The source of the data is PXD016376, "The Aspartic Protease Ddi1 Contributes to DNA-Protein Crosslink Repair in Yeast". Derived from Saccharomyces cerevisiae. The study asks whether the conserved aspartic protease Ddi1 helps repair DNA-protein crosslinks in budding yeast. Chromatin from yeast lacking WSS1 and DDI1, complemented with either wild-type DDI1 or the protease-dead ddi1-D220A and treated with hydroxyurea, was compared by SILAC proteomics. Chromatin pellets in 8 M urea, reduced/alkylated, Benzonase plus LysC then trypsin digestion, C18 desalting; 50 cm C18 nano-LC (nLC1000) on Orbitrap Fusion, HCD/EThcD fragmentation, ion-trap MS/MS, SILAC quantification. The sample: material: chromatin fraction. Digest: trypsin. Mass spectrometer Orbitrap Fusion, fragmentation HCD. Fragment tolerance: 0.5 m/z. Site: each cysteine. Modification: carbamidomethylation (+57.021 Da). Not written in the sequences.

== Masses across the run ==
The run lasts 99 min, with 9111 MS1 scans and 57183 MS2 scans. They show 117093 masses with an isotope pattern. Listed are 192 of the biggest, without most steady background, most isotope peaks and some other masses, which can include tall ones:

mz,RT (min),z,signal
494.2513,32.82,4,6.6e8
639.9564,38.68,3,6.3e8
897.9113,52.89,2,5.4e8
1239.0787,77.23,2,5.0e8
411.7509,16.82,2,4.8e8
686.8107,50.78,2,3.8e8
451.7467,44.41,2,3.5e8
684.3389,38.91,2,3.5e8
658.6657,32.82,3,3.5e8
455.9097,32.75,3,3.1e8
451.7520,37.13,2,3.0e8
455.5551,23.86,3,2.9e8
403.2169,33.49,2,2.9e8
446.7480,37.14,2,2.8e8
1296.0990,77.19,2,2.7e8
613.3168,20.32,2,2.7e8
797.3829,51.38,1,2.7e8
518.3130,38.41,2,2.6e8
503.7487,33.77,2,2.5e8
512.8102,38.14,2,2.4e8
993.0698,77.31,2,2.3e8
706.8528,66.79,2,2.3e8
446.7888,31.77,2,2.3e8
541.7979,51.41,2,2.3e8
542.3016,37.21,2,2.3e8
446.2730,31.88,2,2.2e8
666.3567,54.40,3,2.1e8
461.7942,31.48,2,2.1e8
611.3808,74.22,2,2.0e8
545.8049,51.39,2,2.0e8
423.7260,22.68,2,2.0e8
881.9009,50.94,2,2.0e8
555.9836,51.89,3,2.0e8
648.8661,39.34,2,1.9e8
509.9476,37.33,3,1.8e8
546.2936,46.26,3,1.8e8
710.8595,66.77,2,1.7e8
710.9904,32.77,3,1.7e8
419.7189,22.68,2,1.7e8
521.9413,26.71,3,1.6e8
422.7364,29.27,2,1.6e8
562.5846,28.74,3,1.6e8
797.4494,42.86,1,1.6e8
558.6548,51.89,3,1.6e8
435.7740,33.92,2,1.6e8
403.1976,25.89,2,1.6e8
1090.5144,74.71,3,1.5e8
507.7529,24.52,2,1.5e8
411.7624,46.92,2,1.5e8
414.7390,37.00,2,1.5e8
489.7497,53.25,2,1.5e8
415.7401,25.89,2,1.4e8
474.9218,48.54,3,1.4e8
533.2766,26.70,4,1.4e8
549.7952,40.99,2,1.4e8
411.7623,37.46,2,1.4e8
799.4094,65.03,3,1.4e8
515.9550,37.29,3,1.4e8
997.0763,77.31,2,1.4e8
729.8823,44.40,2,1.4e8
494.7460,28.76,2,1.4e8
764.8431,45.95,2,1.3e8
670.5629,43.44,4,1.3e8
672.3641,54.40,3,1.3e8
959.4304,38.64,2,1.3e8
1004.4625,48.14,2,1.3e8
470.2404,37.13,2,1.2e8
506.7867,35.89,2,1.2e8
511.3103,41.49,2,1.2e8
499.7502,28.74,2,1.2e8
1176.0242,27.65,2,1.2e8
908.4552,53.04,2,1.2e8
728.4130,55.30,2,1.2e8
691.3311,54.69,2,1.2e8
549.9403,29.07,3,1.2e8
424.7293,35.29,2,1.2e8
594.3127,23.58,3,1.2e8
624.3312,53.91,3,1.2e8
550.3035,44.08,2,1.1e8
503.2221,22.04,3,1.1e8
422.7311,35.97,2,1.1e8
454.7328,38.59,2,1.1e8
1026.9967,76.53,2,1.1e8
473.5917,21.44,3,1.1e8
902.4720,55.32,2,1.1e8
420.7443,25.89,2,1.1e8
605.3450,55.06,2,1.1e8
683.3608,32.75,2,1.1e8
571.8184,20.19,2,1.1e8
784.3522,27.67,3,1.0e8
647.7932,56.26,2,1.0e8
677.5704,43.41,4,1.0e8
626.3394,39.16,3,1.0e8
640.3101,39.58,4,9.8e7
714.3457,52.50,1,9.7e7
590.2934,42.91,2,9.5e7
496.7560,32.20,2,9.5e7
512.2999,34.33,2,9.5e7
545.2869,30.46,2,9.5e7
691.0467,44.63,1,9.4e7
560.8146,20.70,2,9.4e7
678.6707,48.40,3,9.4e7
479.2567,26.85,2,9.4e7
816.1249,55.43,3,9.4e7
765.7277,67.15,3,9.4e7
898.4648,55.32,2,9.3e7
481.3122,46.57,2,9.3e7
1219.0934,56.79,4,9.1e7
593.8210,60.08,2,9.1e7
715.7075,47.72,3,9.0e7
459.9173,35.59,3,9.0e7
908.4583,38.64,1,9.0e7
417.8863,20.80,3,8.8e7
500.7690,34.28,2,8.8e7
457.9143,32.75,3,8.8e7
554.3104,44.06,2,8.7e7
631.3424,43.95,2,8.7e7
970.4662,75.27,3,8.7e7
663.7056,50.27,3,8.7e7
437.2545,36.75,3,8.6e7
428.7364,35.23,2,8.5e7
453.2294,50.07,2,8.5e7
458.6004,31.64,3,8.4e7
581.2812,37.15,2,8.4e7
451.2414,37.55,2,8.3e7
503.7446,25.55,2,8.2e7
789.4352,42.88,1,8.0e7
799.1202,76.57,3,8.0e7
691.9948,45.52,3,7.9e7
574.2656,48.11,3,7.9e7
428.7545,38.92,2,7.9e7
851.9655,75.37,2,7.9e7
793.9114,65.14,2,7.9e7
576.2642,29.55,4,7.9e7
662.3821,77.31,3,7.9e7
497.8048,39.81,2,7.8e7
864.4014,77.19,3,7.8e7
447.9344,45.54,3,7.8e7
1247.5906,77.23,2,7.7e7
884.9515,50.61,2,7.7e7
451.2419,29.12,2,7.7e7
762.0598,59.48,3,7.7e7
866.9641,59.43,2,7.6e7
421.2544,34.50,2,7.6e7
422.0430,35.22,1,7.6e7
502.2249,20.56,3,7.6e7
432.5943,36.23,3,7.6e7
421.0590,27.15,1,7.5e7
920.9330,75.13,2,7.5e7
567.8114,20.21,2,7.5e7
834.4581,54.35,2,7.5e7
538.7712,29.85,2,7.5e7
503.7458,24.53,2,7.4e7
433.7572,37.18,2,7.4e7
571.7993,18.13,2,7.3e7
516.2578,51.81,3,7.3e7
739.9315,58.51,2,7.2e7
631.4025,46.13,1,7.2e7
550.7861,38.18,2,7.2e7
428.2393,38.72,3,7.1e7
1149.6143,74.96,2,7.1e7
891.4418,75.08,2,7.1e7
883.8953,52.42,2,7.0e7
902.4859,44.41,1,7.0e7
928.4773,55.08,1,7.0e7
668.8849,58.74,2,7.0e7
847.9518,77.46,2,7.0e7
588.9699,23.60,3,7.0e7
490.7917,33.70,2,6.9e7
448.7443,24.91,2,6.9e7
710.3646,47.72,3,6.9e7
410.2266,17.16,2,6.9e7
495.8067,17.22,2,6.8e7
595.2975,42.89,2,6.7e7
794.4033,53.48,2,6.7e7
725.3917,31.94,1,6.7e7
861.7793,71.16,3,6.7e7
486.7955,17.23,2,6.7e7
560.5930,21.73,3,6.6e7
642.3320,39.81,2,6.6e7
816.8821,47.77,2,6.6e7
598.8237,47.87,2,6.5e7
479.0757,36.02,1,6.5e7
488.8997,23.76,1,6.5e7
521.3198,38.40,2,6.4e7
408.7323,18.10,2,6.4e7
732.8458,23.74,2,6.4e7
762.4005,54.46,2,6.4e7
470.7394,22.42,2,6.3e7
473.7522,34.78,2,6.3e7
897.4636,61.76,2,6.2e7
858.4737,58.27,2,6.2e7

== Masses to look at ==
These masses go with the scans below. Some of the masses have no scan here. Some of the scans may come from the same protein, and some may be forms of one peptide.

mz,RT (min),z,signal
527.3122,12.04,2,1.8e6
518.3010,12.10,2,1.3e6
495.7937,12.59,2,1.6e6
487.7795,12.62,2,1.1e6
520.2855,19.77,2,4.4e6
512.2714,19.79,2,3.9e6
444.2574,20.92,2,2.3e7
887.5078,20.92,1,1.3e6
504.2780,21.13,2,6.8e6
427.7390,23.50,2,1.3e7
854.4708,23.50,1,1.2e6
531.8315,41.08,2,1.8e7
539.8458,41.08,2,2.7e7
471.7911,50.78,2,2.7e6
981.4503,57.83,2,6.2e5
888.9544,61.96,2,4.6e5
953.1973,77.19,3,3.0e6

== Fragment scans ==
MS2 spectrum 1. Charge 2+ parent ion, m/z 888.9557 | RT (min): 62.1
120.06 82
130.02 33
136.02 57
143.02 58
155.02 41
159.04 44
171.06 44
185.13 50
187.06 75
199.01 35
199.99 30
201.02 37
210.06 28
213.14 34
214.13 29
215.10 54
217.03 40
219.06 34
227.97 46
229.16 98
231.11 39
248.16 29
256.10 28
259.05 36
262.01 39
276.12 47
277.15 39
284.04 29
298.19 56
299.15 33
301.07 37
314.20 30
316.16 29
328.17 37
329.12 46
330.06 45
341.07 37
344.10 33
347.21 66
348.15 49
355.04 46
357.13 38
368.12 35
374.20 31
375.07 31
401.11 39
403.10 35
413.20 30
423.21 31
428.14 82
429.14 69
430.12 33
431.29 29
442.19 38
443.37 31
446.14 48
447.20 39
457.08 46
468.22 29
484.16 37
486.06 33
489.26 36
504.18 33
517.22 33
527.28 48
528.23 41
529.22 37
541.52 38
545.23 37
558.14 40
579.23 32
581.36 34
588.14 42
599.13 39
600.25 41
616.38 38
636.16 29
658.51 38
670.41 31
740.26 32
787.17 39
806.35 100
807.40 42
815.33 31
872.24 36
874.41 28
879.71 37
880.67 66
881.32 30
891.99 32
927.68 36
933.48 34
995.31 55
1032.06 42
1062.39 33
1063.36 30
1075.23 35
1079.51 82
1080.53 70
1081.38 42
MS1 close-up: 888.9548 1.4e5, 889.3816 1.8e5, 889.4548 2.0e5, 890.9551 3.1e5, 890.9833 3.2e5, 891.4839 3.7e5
Likeliest peptide: QFAVVAVEQAETYWK[Label:13C(6)15N(2)]
Confidence: 99%
Assignments: imm(F) at 120.06, imm(Y) at 136.02, y1 at 155.02, imm(W) at 159.04, a2 at 248.16, b2 at 276.12, y2 at 341.07, b3 at 347.21, b4 at 446.14, y3 at 504.18, b5 at 545.23, b6 at 616.38, y7 at 933.48, y8 at 1062.39

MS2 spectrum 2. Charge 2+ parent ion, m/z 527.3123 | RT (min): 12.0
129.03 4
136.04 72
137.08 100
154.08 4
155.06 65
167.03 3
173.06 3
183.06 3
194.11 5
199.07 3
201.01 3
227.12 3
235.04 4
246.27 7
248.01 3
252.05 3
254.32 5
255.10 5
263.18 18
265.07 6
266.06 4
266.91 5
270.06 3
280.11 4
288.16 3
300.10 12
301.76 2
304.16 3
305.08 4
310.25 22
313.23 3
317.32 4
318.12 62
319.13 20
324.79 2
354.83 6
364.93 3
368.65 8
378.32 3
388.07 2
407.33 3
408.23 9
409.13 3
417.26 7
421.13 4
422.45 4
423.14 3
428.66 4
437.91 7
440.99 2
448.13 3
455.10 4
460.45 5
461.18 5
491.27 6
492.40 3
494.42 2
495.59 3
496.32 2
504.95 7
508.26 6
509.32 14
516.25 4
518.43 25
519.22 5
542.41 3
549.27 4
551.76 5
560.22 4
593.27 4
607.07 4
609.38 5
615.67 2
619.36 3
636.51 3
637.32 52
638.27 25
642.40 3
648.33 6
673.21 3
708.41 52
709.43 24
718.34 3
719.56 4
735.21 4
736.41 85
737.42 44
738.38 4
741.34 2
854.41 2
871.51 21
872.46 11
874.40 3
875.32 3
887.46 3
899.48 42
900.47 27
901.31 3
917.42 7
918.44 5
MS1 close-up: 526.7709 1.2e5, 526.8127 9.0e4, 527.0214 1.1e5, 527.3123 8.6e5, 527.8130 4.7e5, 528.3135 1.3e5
Likeliest peptide: R[Label:13C(6)15N(4)]LQTQVYK[Label:13C(6)15N(2)]
Confidence: 99%
Assignments: imm(Y) at 136.04, y1-H2O at 137.08, y1 at 155.06, b2-NH3 at 263.18, b2 at 280.11, y2-H2O at 300.10, b5-H2O(2+) at 310.25, y2 at 318.12, b6(2+) at 368.65, b3 at 408.23, b3+i at 409.13, y3 at 417.26, b4-H2O at 491.27, b4 at 509.32, precursor-H2O(2+) at 518.43, b5-H2O at 619.36, b5 at 637.32, b5+i at 638.27, b6 at 736.41, b6+i at 737.42, a7 at 871.51, y7 at 887.46, b7 at 899.48, b7+i at 900.47

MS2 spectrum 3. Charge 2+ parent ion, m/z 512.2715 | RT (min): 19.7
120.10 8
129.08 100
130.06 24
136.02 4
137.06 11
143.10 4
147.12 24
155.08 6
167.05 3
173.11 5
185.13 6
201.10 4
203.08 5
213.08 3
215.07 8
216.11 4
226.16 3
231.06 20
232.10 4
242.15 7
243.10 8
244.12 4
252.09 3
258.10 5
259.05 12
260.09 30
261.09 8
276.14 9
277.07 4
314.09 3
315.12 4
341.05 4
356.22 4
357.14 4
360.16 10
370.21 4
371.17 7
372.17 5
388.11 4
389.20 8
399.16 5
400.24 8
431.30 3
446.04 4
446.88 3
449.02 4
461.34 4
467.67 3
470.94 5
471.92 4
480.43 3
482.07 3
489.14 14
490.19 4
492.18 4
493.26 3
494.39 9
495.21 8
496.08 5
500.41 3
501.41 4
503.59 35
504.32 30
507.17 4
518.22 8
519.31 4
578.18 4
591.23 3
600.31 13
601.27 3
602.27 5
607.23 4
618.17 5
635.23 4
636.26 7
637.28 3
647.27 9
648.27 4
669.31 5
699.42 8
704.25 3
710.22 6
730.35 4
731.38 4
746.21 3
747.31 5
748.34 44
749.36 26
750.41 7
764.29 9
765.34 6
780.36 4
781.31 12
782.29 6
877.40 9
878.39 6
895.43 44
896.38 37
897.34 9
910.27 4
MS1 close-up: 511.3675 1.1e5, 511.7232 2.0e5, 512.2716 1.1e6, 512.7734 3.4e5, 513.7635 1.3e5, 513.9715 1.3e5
Likeliest peptide: KFTEEELK
Confidence: 99%
Assignments: imm(F) at 120.10, y1-H2O at 129.08, y1 at 147.12, y2-H2O at 242.15, y2-NH3 at 243.10, b2-H2O at 258.10, b2-NH3 at 259.05, y2 at 260.09, b2 at 276.14, b3-NH3 at 360.16, y3-H2O at 371.17, y3 at 389.20, b4-NH3 at 489.14, b4-NH3+i at 490.19, precursor-H2O(2+) at 503.59, y4 at 518.22, b5 at 635.23, y5 at 647.27, y5+i at 648.27, y6-H2O at 730.35, b6-NH3 at 747.31, y6 at 748.34, y6+i at 749.36, b6 at 764.29, b6+i at 765.34, b7 at 877.40, y7 at 895.43

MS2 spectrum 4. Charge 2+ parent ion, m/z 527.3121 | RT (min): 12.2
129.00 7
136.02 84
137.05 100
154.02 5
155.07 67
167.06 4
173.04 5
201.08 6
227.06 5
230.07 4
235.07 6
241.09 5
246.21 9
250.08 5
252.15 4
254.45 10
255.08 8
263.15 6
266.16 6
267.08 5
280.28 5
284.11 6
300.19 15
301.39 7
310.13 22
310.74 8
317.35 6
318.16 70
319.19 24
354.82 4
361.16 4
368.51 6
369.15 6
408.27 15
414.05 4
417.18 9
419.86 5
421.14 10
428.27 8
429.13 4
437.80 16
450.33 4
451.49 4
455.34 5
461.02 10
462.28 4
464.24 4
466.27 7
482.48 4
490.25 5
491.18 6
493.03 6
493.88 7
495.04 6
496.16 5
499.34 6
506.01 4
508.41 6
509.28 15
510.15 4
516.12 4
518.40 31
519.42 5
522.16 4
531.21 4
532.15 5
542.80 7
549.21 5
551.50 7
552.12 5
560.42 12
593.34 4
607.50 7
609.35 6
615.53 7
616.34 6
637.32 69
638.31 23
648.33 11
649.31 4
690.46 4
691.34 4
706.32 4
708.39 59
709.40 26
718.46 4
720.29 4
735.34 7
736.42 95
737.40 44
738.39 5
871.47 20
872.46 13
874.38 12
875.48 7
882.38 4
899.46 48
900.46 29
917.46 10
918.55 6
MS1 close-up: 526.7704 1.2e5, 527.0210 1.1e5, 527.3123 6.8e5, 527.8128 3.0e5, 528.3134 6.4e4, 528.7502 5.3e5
The same precursor as scan 2 and at about the same time. The peaks in common include that scan's b3, b4, b5, b6, b7, y1, y2 and y3.
Likeliest peptide: R[Label:13C(6)15N(4)]LQTQVYK[Label:13C(6)15N(2)]
Confidence: 99%
Assignments: imm(Y) at 136.02, y1-H2O at 137.05, y1 at 155.07, a2 at 252.15, b2-NH3 at 263.15, y2-H2O at 300.19, y2 at 318.16, b3 at 408.27, y3 at 417.18, b4 at 509.28, b4+i at 510.15, precursor-H2O(2+) at 518.40, b5 at 637.32, b5+i at 638.31, b6-H2O at 718.46, b6 at 736.42, b6+i at 737.40, a7 at 871.47, b7 at 899.46, b7+i at 900.46

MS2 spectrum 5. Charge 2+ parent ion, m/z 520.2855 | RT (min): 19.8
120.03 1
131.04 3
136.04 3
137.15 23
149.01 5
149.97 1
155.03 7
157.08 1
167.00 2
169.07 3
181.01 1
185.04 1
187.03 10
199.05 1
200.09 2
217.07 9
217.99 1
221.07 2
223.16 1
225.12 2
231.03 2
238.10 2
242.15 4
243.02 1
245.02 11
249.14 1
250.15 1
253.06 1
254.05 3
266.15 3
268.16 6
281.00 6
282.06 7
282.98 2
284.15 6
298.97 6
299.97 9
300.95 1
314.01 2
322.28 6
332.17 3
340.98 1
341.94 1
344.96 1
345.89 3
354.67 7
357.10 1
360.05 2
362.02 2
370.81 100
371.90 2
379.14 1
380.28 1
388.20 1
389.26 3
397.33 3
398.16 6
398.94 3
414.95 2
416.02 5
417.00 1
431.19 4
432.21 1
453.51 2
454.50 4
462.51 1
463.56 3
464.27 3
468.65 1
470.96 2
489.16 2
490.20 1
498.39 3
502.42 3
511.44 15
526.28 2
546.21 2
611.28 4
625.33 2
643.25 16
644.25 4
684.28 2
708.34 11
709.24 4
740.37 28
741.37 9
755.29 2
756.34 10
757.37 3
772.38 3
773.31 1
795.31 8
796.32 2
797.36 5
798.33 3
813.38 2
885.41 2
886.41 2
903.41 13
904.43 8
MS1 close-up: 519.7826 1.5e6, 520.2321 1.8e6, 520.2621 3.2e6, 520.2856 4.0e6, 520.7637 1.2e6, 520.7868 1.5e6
Likeliest peptide: K[Label:13C(6)15N(2)]FTEEELK[Label:13C(6)15N(2)]
Confidence: 99%
Assignments: y1-H2O at 137.15, y1 at 155.03, b2-H2O at 266.15, y2 at 268.16, b2 at 284.15, y3 at 397.33, precursor-H2O(2+) at 511.44, y4 at 526.28, b5 at 643.25, b5+i at 644.25, y6 at 756.34, y6+i at 757.37, b6 at 772.38, b6+i at 773.31, y7 at 903.41, y7+i at 904.43

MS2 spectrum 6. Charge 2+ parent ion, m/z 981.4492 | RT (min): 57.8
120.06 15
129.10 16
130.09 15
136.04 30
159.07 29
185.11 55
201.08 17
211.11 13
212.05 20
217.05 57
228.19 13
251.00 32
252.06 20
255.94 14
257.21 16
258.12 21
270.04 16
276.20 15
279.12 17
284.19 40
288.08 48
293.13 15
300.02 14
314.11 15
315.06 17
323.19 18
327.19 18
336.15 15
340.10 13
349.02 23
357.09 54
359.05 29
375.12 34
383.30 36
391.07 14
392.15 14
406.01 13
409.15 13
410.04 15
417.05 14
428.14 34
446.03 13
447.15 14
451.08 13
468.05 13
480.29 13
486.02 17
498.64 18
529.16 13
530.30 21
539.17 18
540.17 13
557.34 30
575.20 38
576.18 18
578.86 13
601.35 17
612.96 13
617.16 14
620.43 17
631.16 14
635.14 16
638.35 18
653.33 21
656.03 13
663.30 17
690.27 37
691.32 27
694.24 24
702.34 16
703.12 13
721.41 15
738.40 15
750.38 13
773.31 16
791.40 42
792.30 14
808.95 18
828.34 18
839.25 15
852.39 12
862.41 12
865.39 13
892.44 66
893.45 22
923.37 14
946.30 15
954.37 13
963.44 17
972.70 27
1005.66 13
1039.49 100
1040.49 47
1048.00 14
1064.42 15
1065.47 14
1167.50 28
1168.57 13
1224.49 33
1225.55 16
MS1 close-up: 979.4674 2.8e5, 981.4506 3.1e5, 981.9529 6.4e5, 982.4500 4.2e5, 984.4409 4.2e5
Likeliest peptide: TDASAEYGQFTTCFVVR[Label:13C(6)15N(4)]
Confidence: 99%
Assignments: imm(F) at 120.06, imm(Y) at 136.04, y1 at 185.11, b2 at 217.05, b3-H2O at 270.04, y2 at 284.19, b3 at 288.08, b4-H2O at 357.09, b4 at 375.12, y3 at 383.30, b5-H2O at 428.14, b5 at 446.03, y4 at 530.30, b6 at 575.20, b6+i at 576.18, y10(2+) at 612.96, y5 at 690.27, b7 at 738.40, y6 at 791.40, y6+i at 792.30, y7 at 892.44, y7+i at 893.45, b9 at 923.37, precursor-H2O(2+) at 972.70, y8 at 1039.49, y8+i at 1040.49, y9 at 1167.50, y9+i at 1168.57, y10 at 1224.49, y10+i at 1225.55

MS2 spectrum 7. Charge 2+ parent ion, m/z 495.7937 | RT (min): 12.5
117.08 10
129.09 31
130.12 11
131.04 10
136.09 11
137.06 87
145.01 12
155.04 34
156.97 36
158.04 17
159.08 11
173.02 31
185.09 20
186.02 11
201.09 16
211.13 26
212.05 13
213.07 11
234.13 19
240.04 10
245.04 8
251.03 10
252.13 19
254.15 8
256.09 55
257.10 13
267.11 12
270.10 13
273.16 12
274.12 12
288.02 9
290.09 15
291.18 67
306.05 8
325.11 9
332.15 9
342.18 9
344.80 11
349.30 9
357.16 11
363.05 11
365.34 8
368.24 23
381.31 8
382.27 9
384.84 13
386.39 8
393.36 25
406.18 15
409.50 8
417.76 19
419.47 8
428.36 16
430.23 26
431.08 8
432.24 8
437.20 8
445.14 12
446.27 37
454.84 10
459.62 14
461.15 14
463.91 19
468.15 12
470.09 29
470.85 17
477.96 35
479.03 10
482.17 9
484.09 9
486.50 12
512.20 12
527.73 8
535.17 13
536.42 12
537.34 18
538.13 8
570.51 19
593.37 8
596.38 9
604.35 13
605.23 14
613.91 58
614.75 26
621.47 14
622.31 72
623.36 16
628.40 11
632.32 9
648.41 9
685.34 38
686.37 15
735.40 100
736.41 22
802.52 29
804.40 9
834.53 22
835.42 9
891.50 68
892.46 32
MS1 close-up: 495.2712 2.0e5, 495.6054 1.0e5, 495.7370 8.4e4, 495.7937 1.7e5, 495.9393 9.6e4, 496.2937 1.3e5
Likeliest peptide: VGVLSEDK[Label:13C(6)15N(2)]K[Label:13C(6)15N(2)]
Confidence: 99%
Assignments: a2 at 129.09, y1-H2O at 137.06, y1 at 155.04, b2 at 156.97, b3 at 256.09, y2-H2O at 273.16, y2 at 291.18, y3 at 406.18, y8-H2O(2+) at 437.20, y8(2+) at 446.27, y4 at 535.17, y5-NH3 at 605.23, y5 at 622.31, y5+i at 623.36, y6 at 735.40, y6+i at 736.41, y7 at 834.53, y7+i at 835.42, y8 at 891.50, y8+i at 892.46

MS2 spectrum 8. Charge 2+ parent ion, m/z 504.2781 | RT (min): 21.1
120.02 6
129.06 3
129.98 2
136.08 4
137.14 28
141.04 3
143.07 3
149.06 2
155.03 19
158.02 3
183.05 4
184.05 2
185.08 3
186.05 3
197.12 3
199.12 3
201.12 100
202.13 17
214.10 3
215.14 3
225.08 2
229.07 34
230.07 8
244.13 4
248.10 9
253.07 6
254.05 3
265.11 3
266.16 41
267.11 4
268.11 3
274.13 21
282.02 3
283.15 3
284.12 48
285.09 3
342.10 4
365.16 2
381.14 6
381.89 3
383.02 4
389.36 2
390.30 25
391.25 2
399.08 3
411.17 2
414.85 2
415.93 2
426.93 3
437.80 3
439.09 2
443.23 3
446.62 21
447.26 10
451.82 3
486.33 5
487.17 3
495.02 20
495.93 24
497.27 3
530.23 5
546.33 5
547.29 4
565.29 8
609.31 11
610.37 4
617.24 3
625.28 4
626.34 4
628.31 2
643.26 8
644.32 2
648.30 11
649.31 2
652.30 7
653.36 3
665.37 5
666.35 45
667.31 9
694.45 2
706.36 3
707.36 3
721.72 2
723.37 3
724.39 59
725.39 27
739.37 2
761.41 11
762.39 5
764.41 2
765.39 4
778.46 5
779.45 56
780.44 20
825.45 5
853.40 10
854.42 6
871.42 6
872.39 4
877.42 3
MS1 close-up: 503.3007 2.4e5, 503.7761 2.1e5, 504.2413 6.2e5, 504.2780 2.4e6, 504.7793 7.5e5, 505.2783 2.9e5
Likeliest peptide: DLLTR[Label:13C(6)15N(4)]DEK[Label:13C(6)15N(2)]
Confidence: 99%
Assignments: y1-H2O at 137.14, y1 at 155.03, a2 at 201.12, b2 at 229.07, y2-H2O at 266.16, y4-H2O(2+) at 274.13, y2 at 284.12, b3 at 342.10, y6(2+) at 390.30, y3 at 399.08, b4 at 443.23, y7(2+) at 446.62, precursor-H2O(2+) at 495.02, y4 at 565.29, b5 at 609.31, b5+i at 610.37, y5-H2O at 648.30, y5 at 666.35, y5+i at 667.31, b6-H2O at 706.36, b6-NH3 at 707.36, b6 at 724.39, b6+i at 725.39, y6-H2O at 761.41, y6 at 779.45, y6+i at 780.44, b7 at 853.40, b7+i at 854.42

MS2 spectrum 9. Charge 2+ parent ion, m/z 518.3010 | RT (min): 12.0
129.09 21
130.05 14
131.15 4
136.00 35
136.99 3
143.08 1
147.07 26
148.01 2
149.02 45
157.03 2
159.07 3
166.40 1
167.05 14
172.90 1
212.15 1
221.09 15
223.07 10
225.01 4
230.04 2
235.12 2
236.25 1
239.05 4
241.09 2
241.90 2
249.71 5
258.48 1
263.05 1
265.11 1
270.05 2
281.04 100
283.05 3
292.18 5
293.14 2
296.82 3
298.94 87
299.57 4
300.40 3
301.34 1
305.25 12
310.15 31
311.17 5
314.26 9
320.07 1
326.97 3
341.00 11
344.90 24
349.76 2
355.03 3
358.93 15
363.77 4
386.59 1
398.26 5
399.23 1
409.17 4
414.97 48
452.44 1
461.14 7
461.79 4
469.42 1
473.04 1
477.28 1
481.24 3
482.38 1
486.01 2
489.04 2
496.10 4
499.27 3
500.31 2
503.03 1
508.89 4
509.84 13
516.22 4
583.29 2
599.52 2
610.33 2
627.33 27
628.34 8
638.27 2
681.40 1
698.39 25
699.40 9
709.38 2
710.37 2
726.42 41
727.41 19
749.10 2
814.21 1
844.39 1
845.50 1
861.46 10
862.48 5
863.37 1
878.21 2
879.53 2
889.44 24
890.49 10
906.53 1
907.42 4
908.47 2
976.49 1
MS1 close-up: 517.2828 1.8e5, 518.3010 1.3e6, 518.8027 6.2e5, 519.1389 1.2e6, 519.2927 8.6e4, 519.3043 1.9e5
Likeliest peptide: RLQTQVYK
Confidence: 99%
Assignments: a1 or y1-H2O at 129.09, imm(Y) at 136.00, y1 at 147.07, y2-H2O at 292.18, y2 at 310.15, b5(2+) at 314.26, b3 at 398.26, b3+i at 399.23, y3 at 409.17, b4-H2O at 481.24, b4 at 499.27, b5 at 627.33, b5+i at 628.34, a6 at 698.39, b6-NH3 at 709.38, b6 at 726.42, b6+i at 727.41, y7-H2O or a7 at 861.46, b7 at 889.44, b7+i at 890.49

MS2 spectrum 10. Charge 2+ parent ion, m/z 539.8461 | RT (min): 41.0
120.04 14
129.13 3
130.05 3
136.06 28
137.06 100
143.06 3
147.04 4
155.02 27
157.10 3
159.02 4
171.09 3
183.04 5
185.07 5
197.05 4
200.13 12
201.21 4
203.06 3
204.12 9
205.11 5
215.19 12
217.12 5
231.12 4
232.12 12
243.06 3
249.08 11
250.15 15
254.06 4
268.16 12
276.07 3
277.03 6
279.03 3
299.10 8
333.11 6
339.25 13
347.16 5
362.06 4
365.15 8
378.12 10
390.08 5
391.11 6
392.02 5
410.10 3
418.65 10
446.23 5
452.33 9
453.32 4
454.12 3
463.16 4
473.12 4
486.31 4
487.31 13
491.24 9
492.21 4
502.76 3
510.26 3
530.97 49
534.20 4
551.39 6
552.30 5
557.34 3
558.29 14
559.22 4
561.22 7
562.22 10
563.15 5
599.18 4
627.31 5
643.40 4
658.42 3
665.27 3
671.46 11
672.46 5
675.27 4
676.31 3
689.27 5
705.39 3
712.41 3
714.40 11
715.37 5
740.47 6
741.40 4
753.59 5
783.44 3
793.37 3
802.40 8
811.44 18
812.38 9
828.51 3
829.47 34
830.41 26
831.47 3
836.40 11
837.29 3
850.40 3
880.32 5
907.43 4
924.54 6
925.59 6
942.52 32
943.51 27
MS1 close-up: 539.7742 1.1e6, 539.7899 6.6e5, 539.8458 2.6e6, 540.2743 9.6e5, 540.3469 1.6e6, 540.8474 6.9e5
Likeliest peptide: K[Label:13C(6)15N(2)]LDYVLALK[Label:13C(6)15N(2)]
Confidence: 99%
Assignments: imm(Y) at 136.06, y1-H2O at 137.06, y1 at 155.02, b2-H2O at 232.12, b2 at 250.15, y2 at 268.16, y3 at 339.25, b3-H2O at 347.16, b3 at 365.15, y4 at 452.33, y4+i at 453.32, b4-H2O at 510.26, precursor-H2O(2+) at 530.97, y5 at 551.39, b5 at 627.31, y6 at 714.40, y6+i at 715.37, b6 at 740.47, b7-H2O at 793.37, b7 at 811.44, y7 at 829.47, y8 at 942.52

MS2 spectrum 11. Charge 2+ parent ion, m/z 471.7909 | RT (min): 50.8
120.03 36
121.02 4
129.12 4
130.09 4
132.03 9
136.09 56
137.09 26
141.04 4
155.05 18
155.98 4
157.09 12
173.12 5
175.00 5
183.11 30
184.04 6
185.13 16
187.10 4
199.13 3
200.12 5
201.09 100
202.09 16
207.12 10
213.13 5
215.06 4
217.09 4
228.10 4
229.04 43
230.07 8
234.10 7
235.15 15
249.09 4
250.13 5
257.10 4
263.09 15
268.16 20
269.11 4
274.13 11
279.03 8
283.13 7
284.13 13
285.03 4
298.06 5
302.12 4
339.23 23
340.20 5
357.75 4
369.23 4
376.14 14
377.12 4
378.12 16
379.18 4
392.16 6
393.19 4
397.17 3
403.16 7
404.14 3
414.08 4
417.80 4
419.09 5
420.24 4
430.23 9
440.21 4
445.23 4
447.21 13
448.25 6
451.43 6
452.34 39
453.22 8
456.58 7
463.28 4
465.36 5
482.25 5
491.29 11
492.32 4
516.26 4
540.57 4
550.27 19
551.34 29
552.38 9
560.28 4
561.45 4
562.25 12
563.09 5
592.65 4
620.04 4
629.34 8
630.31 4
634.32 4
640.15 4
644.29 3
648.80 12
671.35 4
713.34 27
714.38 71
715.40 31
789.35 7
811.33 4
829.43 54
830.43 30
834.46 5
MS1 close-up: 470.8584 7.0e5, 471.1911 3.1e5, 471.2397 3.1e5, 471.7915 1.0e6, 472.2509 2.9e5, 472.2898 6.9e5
Against scan 10, the neutral mass is about 136.11 Da lighter. Shared peaks include that scan's y1, y2, y3, y4, y5, y6 and y7. Moved by the same mass: scan 10's b3 to 229.04 (b2 here), b5 to 491.29 (b4 here).
Likeliest peptide: LDYVLALK[Label:13C(6)15N(2)]
Confidence: 99%
Assignments: imm(Y) at 136.09, y1 at 155.05, a2 at 201.09, b2 at 229.04, y2-H2O at 250.13, y2 at 268.16, y3 at 339.23, b3 at 392.16, y4 at 452.34, y4+i at 453.22, b4 at 491.29, b4+i at 492.32, y5 at 551.34, y5+i at 552.38, y6 at 714.38, y6+i at 715.40, y7 at 829.43, y7+i at 830.43

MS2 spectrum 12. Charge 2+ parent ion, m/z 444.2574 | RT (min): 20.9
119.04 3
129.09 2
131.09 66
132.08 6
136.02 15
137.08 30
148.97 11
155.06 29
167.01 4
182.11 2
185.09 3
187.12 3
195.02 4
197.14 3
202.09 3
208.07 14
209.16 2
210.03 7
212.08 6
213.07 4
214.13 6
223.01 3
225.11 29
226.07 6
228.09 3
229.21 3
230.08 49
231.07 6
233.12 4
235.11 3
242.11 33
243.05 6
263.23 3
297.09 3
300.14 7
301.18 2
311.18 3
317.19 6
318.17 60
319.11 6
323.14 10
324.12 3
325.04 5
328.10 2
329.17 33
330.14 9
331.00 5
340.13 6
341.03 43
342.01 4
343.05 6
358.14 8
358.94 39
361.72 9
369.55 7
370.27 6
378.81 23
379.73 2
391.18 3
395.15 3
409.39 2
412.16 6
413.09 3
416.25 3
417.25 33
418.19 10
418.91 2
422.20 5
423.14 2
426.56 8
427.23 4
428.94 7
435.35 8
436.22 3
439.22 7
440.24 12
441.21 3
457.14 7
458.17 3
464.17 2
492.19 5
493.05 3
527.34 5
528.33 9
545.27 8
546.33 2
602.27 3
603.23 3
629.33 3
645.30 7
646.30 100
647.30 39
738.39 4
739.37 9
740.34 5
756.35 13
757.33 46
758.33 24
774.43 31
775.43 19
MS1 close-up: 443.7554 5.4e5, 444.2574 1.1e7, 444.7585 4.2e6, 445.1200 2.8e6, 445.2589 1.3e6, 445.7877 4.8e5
Against scan 4, this peptide measures about 166.11 Da lighter. The peaks in common include scan 4's y1, y2 and y3. Shifted by that mass: scan 4's b3 to 242.11 (b2 here).
Likeliest peptide: LQTQVYK[Label:13C(6)15N(2)]
Confidence: 99%
Assignments: imm(Y) at 136.02, y1-H2O at 137.08, y1 at 155.06, a2 at 214.13, b2-NH3 at 225.11, b2 at 242.11, y2-H2O at 300.14, y2 at 318.17, y6-H2O(2+) at 378.81, y3 at 417.25, y3+i at 418.19, y4-NH3 at 528.33, y4 at 545.27, y4+i at 546.33, y5-NH3 at 629.33, y5 at 646.30, y5+i at 647.30, y6-H2O at 756.35, y6 at 774.43, y6+i at 775.43

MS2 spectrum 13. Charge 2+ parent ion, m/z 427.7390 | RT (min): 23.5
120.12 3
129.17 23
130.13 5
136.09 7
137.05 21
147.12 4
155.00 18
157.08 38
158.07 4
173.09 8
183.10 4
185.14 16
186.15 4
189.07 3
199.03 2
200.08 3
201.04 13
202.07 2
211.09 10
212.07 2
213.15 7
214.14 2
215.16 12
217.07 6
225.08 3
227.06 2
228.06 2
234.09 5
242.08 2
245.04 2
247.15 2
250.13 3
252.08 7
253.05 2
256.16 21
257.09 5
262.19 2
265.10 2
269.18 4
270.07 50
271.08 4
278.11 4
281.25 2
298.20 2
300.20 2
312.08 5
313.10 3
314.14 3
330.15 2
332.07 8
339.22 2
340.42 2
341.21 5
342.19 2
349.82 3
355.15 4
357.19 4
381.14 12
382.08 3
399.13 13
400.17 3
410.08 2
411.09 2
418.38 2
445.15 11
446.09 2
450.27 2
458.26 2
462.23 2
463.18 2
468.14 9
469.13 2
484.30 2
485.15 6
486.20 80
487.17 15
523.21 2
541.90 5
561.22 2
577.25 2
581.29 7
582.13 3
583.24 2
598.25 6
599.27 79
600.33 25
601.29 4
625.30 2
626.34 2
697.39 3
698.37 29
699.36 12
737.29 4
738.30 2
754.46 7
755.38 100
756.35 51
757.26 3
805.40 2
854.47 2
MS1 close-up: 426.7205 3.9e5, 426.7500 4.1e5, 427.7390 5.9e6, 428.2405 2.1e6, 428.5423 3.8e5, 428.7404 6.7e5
Against scan 7, the neutral mass is about 136.11 Da lighter. Shared peaks include scan 7's b2, b3 and y1. Moved by the same mass: that scan's y3 to 270.07 (y2 here), y4 to 399.13 (y3 here), y5 to 486.20 (y4 here), y6 to 599.27 (y5 here), y7 to 698.37 (y6 here).
Likeliest peptide: VGVLSEDK[Label:13C(6)15N(2)]
Confidence: 99%
Assignments: a2 at 129.17, y1-H2O at 137.05, y1 at 155.00, b2 at 157.08, a3 at 228.06, y2-H2O at 252.08, b3 at 256.16, y2 at 270.07, y3-H2O at 381.14, y3 at 399.13, y3+i at 400.17, y4-H2O at 468.14, y4 at 486.20, y4+i at 487.17, y5-H2O at 581.29, y5-H2O+i at 582.13, y5 at 599.27, y5+i at 600.33, y6 at 698.37, y6+i at 699.36, y7 at 755.38, y7+i at 756.35

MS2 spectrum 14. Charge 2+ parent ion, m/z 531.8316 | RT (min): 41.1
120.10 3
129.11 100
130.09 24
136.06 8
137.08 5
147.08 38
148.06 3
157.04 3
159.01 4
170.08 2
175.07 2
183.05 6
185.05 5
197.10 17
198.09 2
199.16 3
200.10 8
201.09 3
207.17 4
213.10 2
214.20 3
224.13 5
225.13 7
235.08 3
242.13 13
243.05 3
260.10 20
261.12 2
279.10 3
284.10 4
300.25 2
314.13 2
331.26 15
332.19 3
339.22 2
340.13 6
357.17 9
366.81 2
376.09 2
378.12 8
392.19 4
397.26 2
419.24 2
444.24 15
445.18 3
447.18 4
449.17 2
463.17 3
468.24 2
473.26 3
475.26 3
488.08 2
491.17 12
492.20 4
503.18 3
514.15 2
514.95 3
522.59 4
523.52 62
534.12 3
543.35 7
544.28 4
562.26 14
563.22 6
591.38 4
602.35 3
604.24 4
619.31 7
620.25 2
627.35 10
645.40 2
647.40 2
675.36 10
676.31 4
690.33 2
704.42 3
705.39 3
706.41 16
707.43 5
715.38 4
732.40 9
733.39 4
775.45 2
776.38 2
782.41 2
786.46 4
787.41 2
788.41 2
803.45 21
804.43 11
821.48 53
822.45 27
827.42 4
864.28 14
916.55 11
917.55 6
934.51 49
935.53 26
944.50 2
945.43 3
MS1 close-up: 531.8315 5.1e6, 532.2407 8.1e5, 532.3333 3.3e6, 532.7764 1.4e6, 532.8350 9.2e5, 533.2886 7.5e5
Likeliest peptide: KLDYVLALK
Confidence: 99%
Assignments: y1-H2O at 129.11, imm(Y) at 136.06, y1 at 147.08, a2 at 214.20, b2-H2O at 224.13, b2-NH3 at 225.13, b2 at 242.13, y2 at 260.10, y3-NH3 at 314.13, y3 at 331.26, b3-H2O at 339.22, b3-NH3 at 340.13, b3 at 357.17, y4 at 444.24, y4+i at 445.18, b4-NH3 at 503.18, y5 at 543.35, b5-NH3 at 602.35, b5 at 619.31, b5+i at 620.25, a6 at 704.42, y6 at 706.41, y6+i at 707.43, b6-NH3 at 715.38, b6 at 732.40, b6+i at 733.39, a7 at 775.45, b7-NH3 at 786.46, b7-NH3+i at 787.41, b7 at 803.45, y7 at 821.48, y7+i at 822.45, b8 at 916.55, y8 at 934.51, y8+i at 935.53

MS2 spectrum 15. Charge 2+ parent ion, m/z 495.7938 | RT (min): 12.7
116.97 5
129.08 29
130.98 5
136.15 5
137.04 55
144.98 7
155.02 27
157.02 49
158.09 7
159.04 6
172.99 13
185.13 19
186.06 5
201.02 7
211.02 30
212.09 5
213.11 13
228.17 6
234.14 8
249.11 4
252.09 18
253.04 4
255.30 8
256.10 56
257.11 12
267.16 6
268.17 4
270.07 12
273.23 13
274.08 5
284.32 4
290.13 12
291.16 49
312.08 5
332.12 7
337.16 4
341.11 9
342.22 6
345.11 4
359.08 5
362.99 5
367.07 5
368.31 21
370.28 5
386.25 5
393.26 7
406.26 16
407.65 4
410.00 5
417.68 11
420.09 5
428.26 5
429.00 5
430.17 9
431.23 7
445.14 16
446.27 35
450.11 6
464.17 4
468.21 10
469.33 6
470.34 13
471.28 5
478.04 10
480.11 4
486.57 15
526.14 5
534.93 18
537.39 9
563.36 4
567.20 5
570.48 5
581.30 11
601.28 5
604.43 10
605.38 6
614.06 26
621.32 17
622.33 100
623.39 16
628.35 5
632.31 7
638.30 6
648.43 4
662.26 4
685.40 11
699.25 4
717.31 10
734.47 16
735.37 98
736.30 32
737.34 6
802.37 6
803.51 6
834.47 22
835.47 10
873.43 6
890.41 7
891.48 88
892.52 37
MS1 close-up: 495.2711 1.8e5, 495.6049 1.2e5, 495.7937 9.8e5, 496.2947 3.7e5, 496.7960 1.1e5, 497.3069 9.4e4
Same precursor as scan 7 and at about the same time. Recurring here: scan 7's y1, y2, y3, y5, y6, y7, y8 and y8(2+).
Likeliest peptide: VGVLSEDK[Label:13C(6)15N(2)]K[Label:13C(6)15N(2)]
Confidence: 99%
Assignments: a2 at 129.08, y1-H2O at 137.04, y1 at 155.02, b2 at 157.02, a3 at 228.17, b3 at 256.10, y2-H2O at 273.23, y2 at 291.16, y6(2+) at 368.31, y3 at 406.26, y7(2+) at 417.68, a5 at 428.26, y8(2+) at 446.27, b6-H2O at 567.20, y5 at 622.33, y5+i at 623.39, y6 at 735.37, y6+i at 736.30, y7 at 834.47, y7+i at 835.47, y8-H2O at 873.43, y8 at 891.48, y8+i at 892.52

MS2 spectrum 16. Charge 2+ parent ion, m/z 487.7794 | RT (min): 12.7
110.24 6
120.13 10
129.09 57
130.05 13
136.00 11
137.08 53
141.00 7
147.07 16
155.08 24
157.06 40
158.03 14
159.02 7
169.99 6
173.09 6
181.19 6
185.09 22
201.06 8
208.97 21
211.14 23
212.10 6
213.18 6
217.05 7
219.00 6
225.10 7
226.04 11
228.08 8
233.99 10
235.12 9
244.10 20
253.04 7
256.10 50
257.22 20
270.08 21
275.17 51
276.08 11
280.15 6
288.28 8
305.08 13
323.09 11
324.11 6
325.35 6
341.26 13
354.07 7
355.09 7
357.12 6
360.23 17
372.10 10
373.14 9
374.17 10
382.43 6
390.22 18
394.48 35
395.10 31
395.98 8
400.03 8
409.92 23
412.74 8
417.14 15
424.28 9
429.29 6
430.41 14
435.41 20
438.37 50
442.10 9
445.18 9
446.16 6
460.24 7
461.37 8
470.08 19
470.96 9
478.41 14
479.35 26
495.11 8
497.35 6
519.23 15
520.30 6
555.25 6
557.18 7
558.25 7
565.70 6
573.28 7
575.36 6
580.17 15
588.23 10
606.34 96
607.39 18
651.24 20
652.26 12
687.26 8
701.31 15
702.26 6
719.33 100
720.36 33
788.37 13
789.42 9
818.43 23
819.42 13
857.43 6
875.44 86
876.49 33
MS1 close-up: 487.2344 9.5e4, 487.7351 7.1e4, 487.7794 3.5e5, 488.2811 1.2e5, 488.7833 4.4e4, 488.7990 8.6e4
Compared with scan 7, the neutral mass is about 16.03 Da lighter. Recurring here: that scan's b2 and b3. Moved by the same mass: that scan's y2 to 275.17, y3 to 390.22, y4 to 519.23, y5 to 606.34, y6 to 719.33.
Likeliest peptide: VGVLSEDKK
Confidence: 99%
Assignments: a2 at 129.09, y1 at 147.07, b2 at 157.06, a3 at 228.08, b3 at 256.10, y2 at 275.17, a4 at 341.26, y6(2+) at 360.23, y3 at 390.22, y7(2+) at 409.92, y8(2+) at 438.37, y4 at 519.23, y4+i at 520.30, y5-H2O at 588.23, y5 at 606.34, y5+i at 607.39, y6-H2O at 701.31, y6 at 719.33, y6+i at 720.36, y7 at 818.43, y7+i at 819.42, y8-H2O at 857.43, y8 at 875.44, y8+i at 876.49

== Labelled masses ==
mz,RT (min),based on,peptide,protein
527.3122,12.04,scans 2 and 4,R[Label:13C(6)15N(4)]LQTQVYK[Label:13C(6)15N(2)],RPS9B (or a close relative)
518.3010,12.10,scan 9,RLQTQVYK,RPS9B (or a close relative)
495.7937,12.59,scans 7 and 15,VGVLSEDK[Label:13C(6)15N(2)]K[Label:13C(6)15N(2)],RPS9B (or a close relative)
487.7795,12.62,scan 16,VGVLSEDKK,RPS9B (or a close relative)
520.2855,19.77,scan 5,K[Label:13C(6)15N(2)]FTEEELK[Label:13C(6)15N(2)],YPL225W
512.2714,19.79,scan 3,KFTEEELK,YPL225W
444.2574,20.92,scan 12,LQTQVYK[Label:13C(6)15N(2)],RPS9B (or a close relative)
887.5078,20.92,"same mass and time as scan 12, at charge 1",LQTQVYK[Label:13C(6)15N(2)],RPS9B (or a close relative)
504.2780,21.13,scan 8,DLLTR[Label:13C(6)15N(4)]DEK[Label:13C(6)15N(2)],RPS9B (or a close relative)
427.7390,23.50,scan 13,VGVLSEDK[Label:13C(6)15N(2)],RPS9B (or a close relative)
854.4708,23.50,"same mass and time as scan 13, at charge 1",VGVLSEDK[Label:13C(6)15N(2)],RPS9B (or a close relative)
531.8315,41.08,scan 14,KLDYVLALK,RPS9B (or a close relative)
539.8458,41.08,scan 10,K[Label:13C(6)15N(2)]LDYVLALK[Label:13C(6)15N(2)],RPS9B (or a close relative)
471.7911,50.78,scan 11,LDYVLALK[Label:13C(6)15N(2)],RPS9B (or a close relative)
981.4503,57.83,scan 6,TDASAEYGQFTTCFVVR[Label:13C(6)15N(4)],YPL225W
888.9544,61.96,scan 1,QFAVVAVEQAETYWK[Label:13C(6)15N(2)],YPL225W
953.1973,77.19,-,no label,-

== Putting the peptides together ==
- Scans 1, 3, 5 and 6: 3 peptides of Protein PBDC1 homolog (YPL225W, Q08971). These scans cover residues 18-32, 70-77 and 107-123 of its 146 residues.
- Scans 2, 4, 7, 8, 9, 10, 11, 12, 13, 14, 15 and 16: 7 peptides of Small ribosomal subunit protein uS4B (RPS9B, P05755). These scans cover residues 58-65, 83-100 and 108-115 of its 195 residues. Each could also come from a close relative.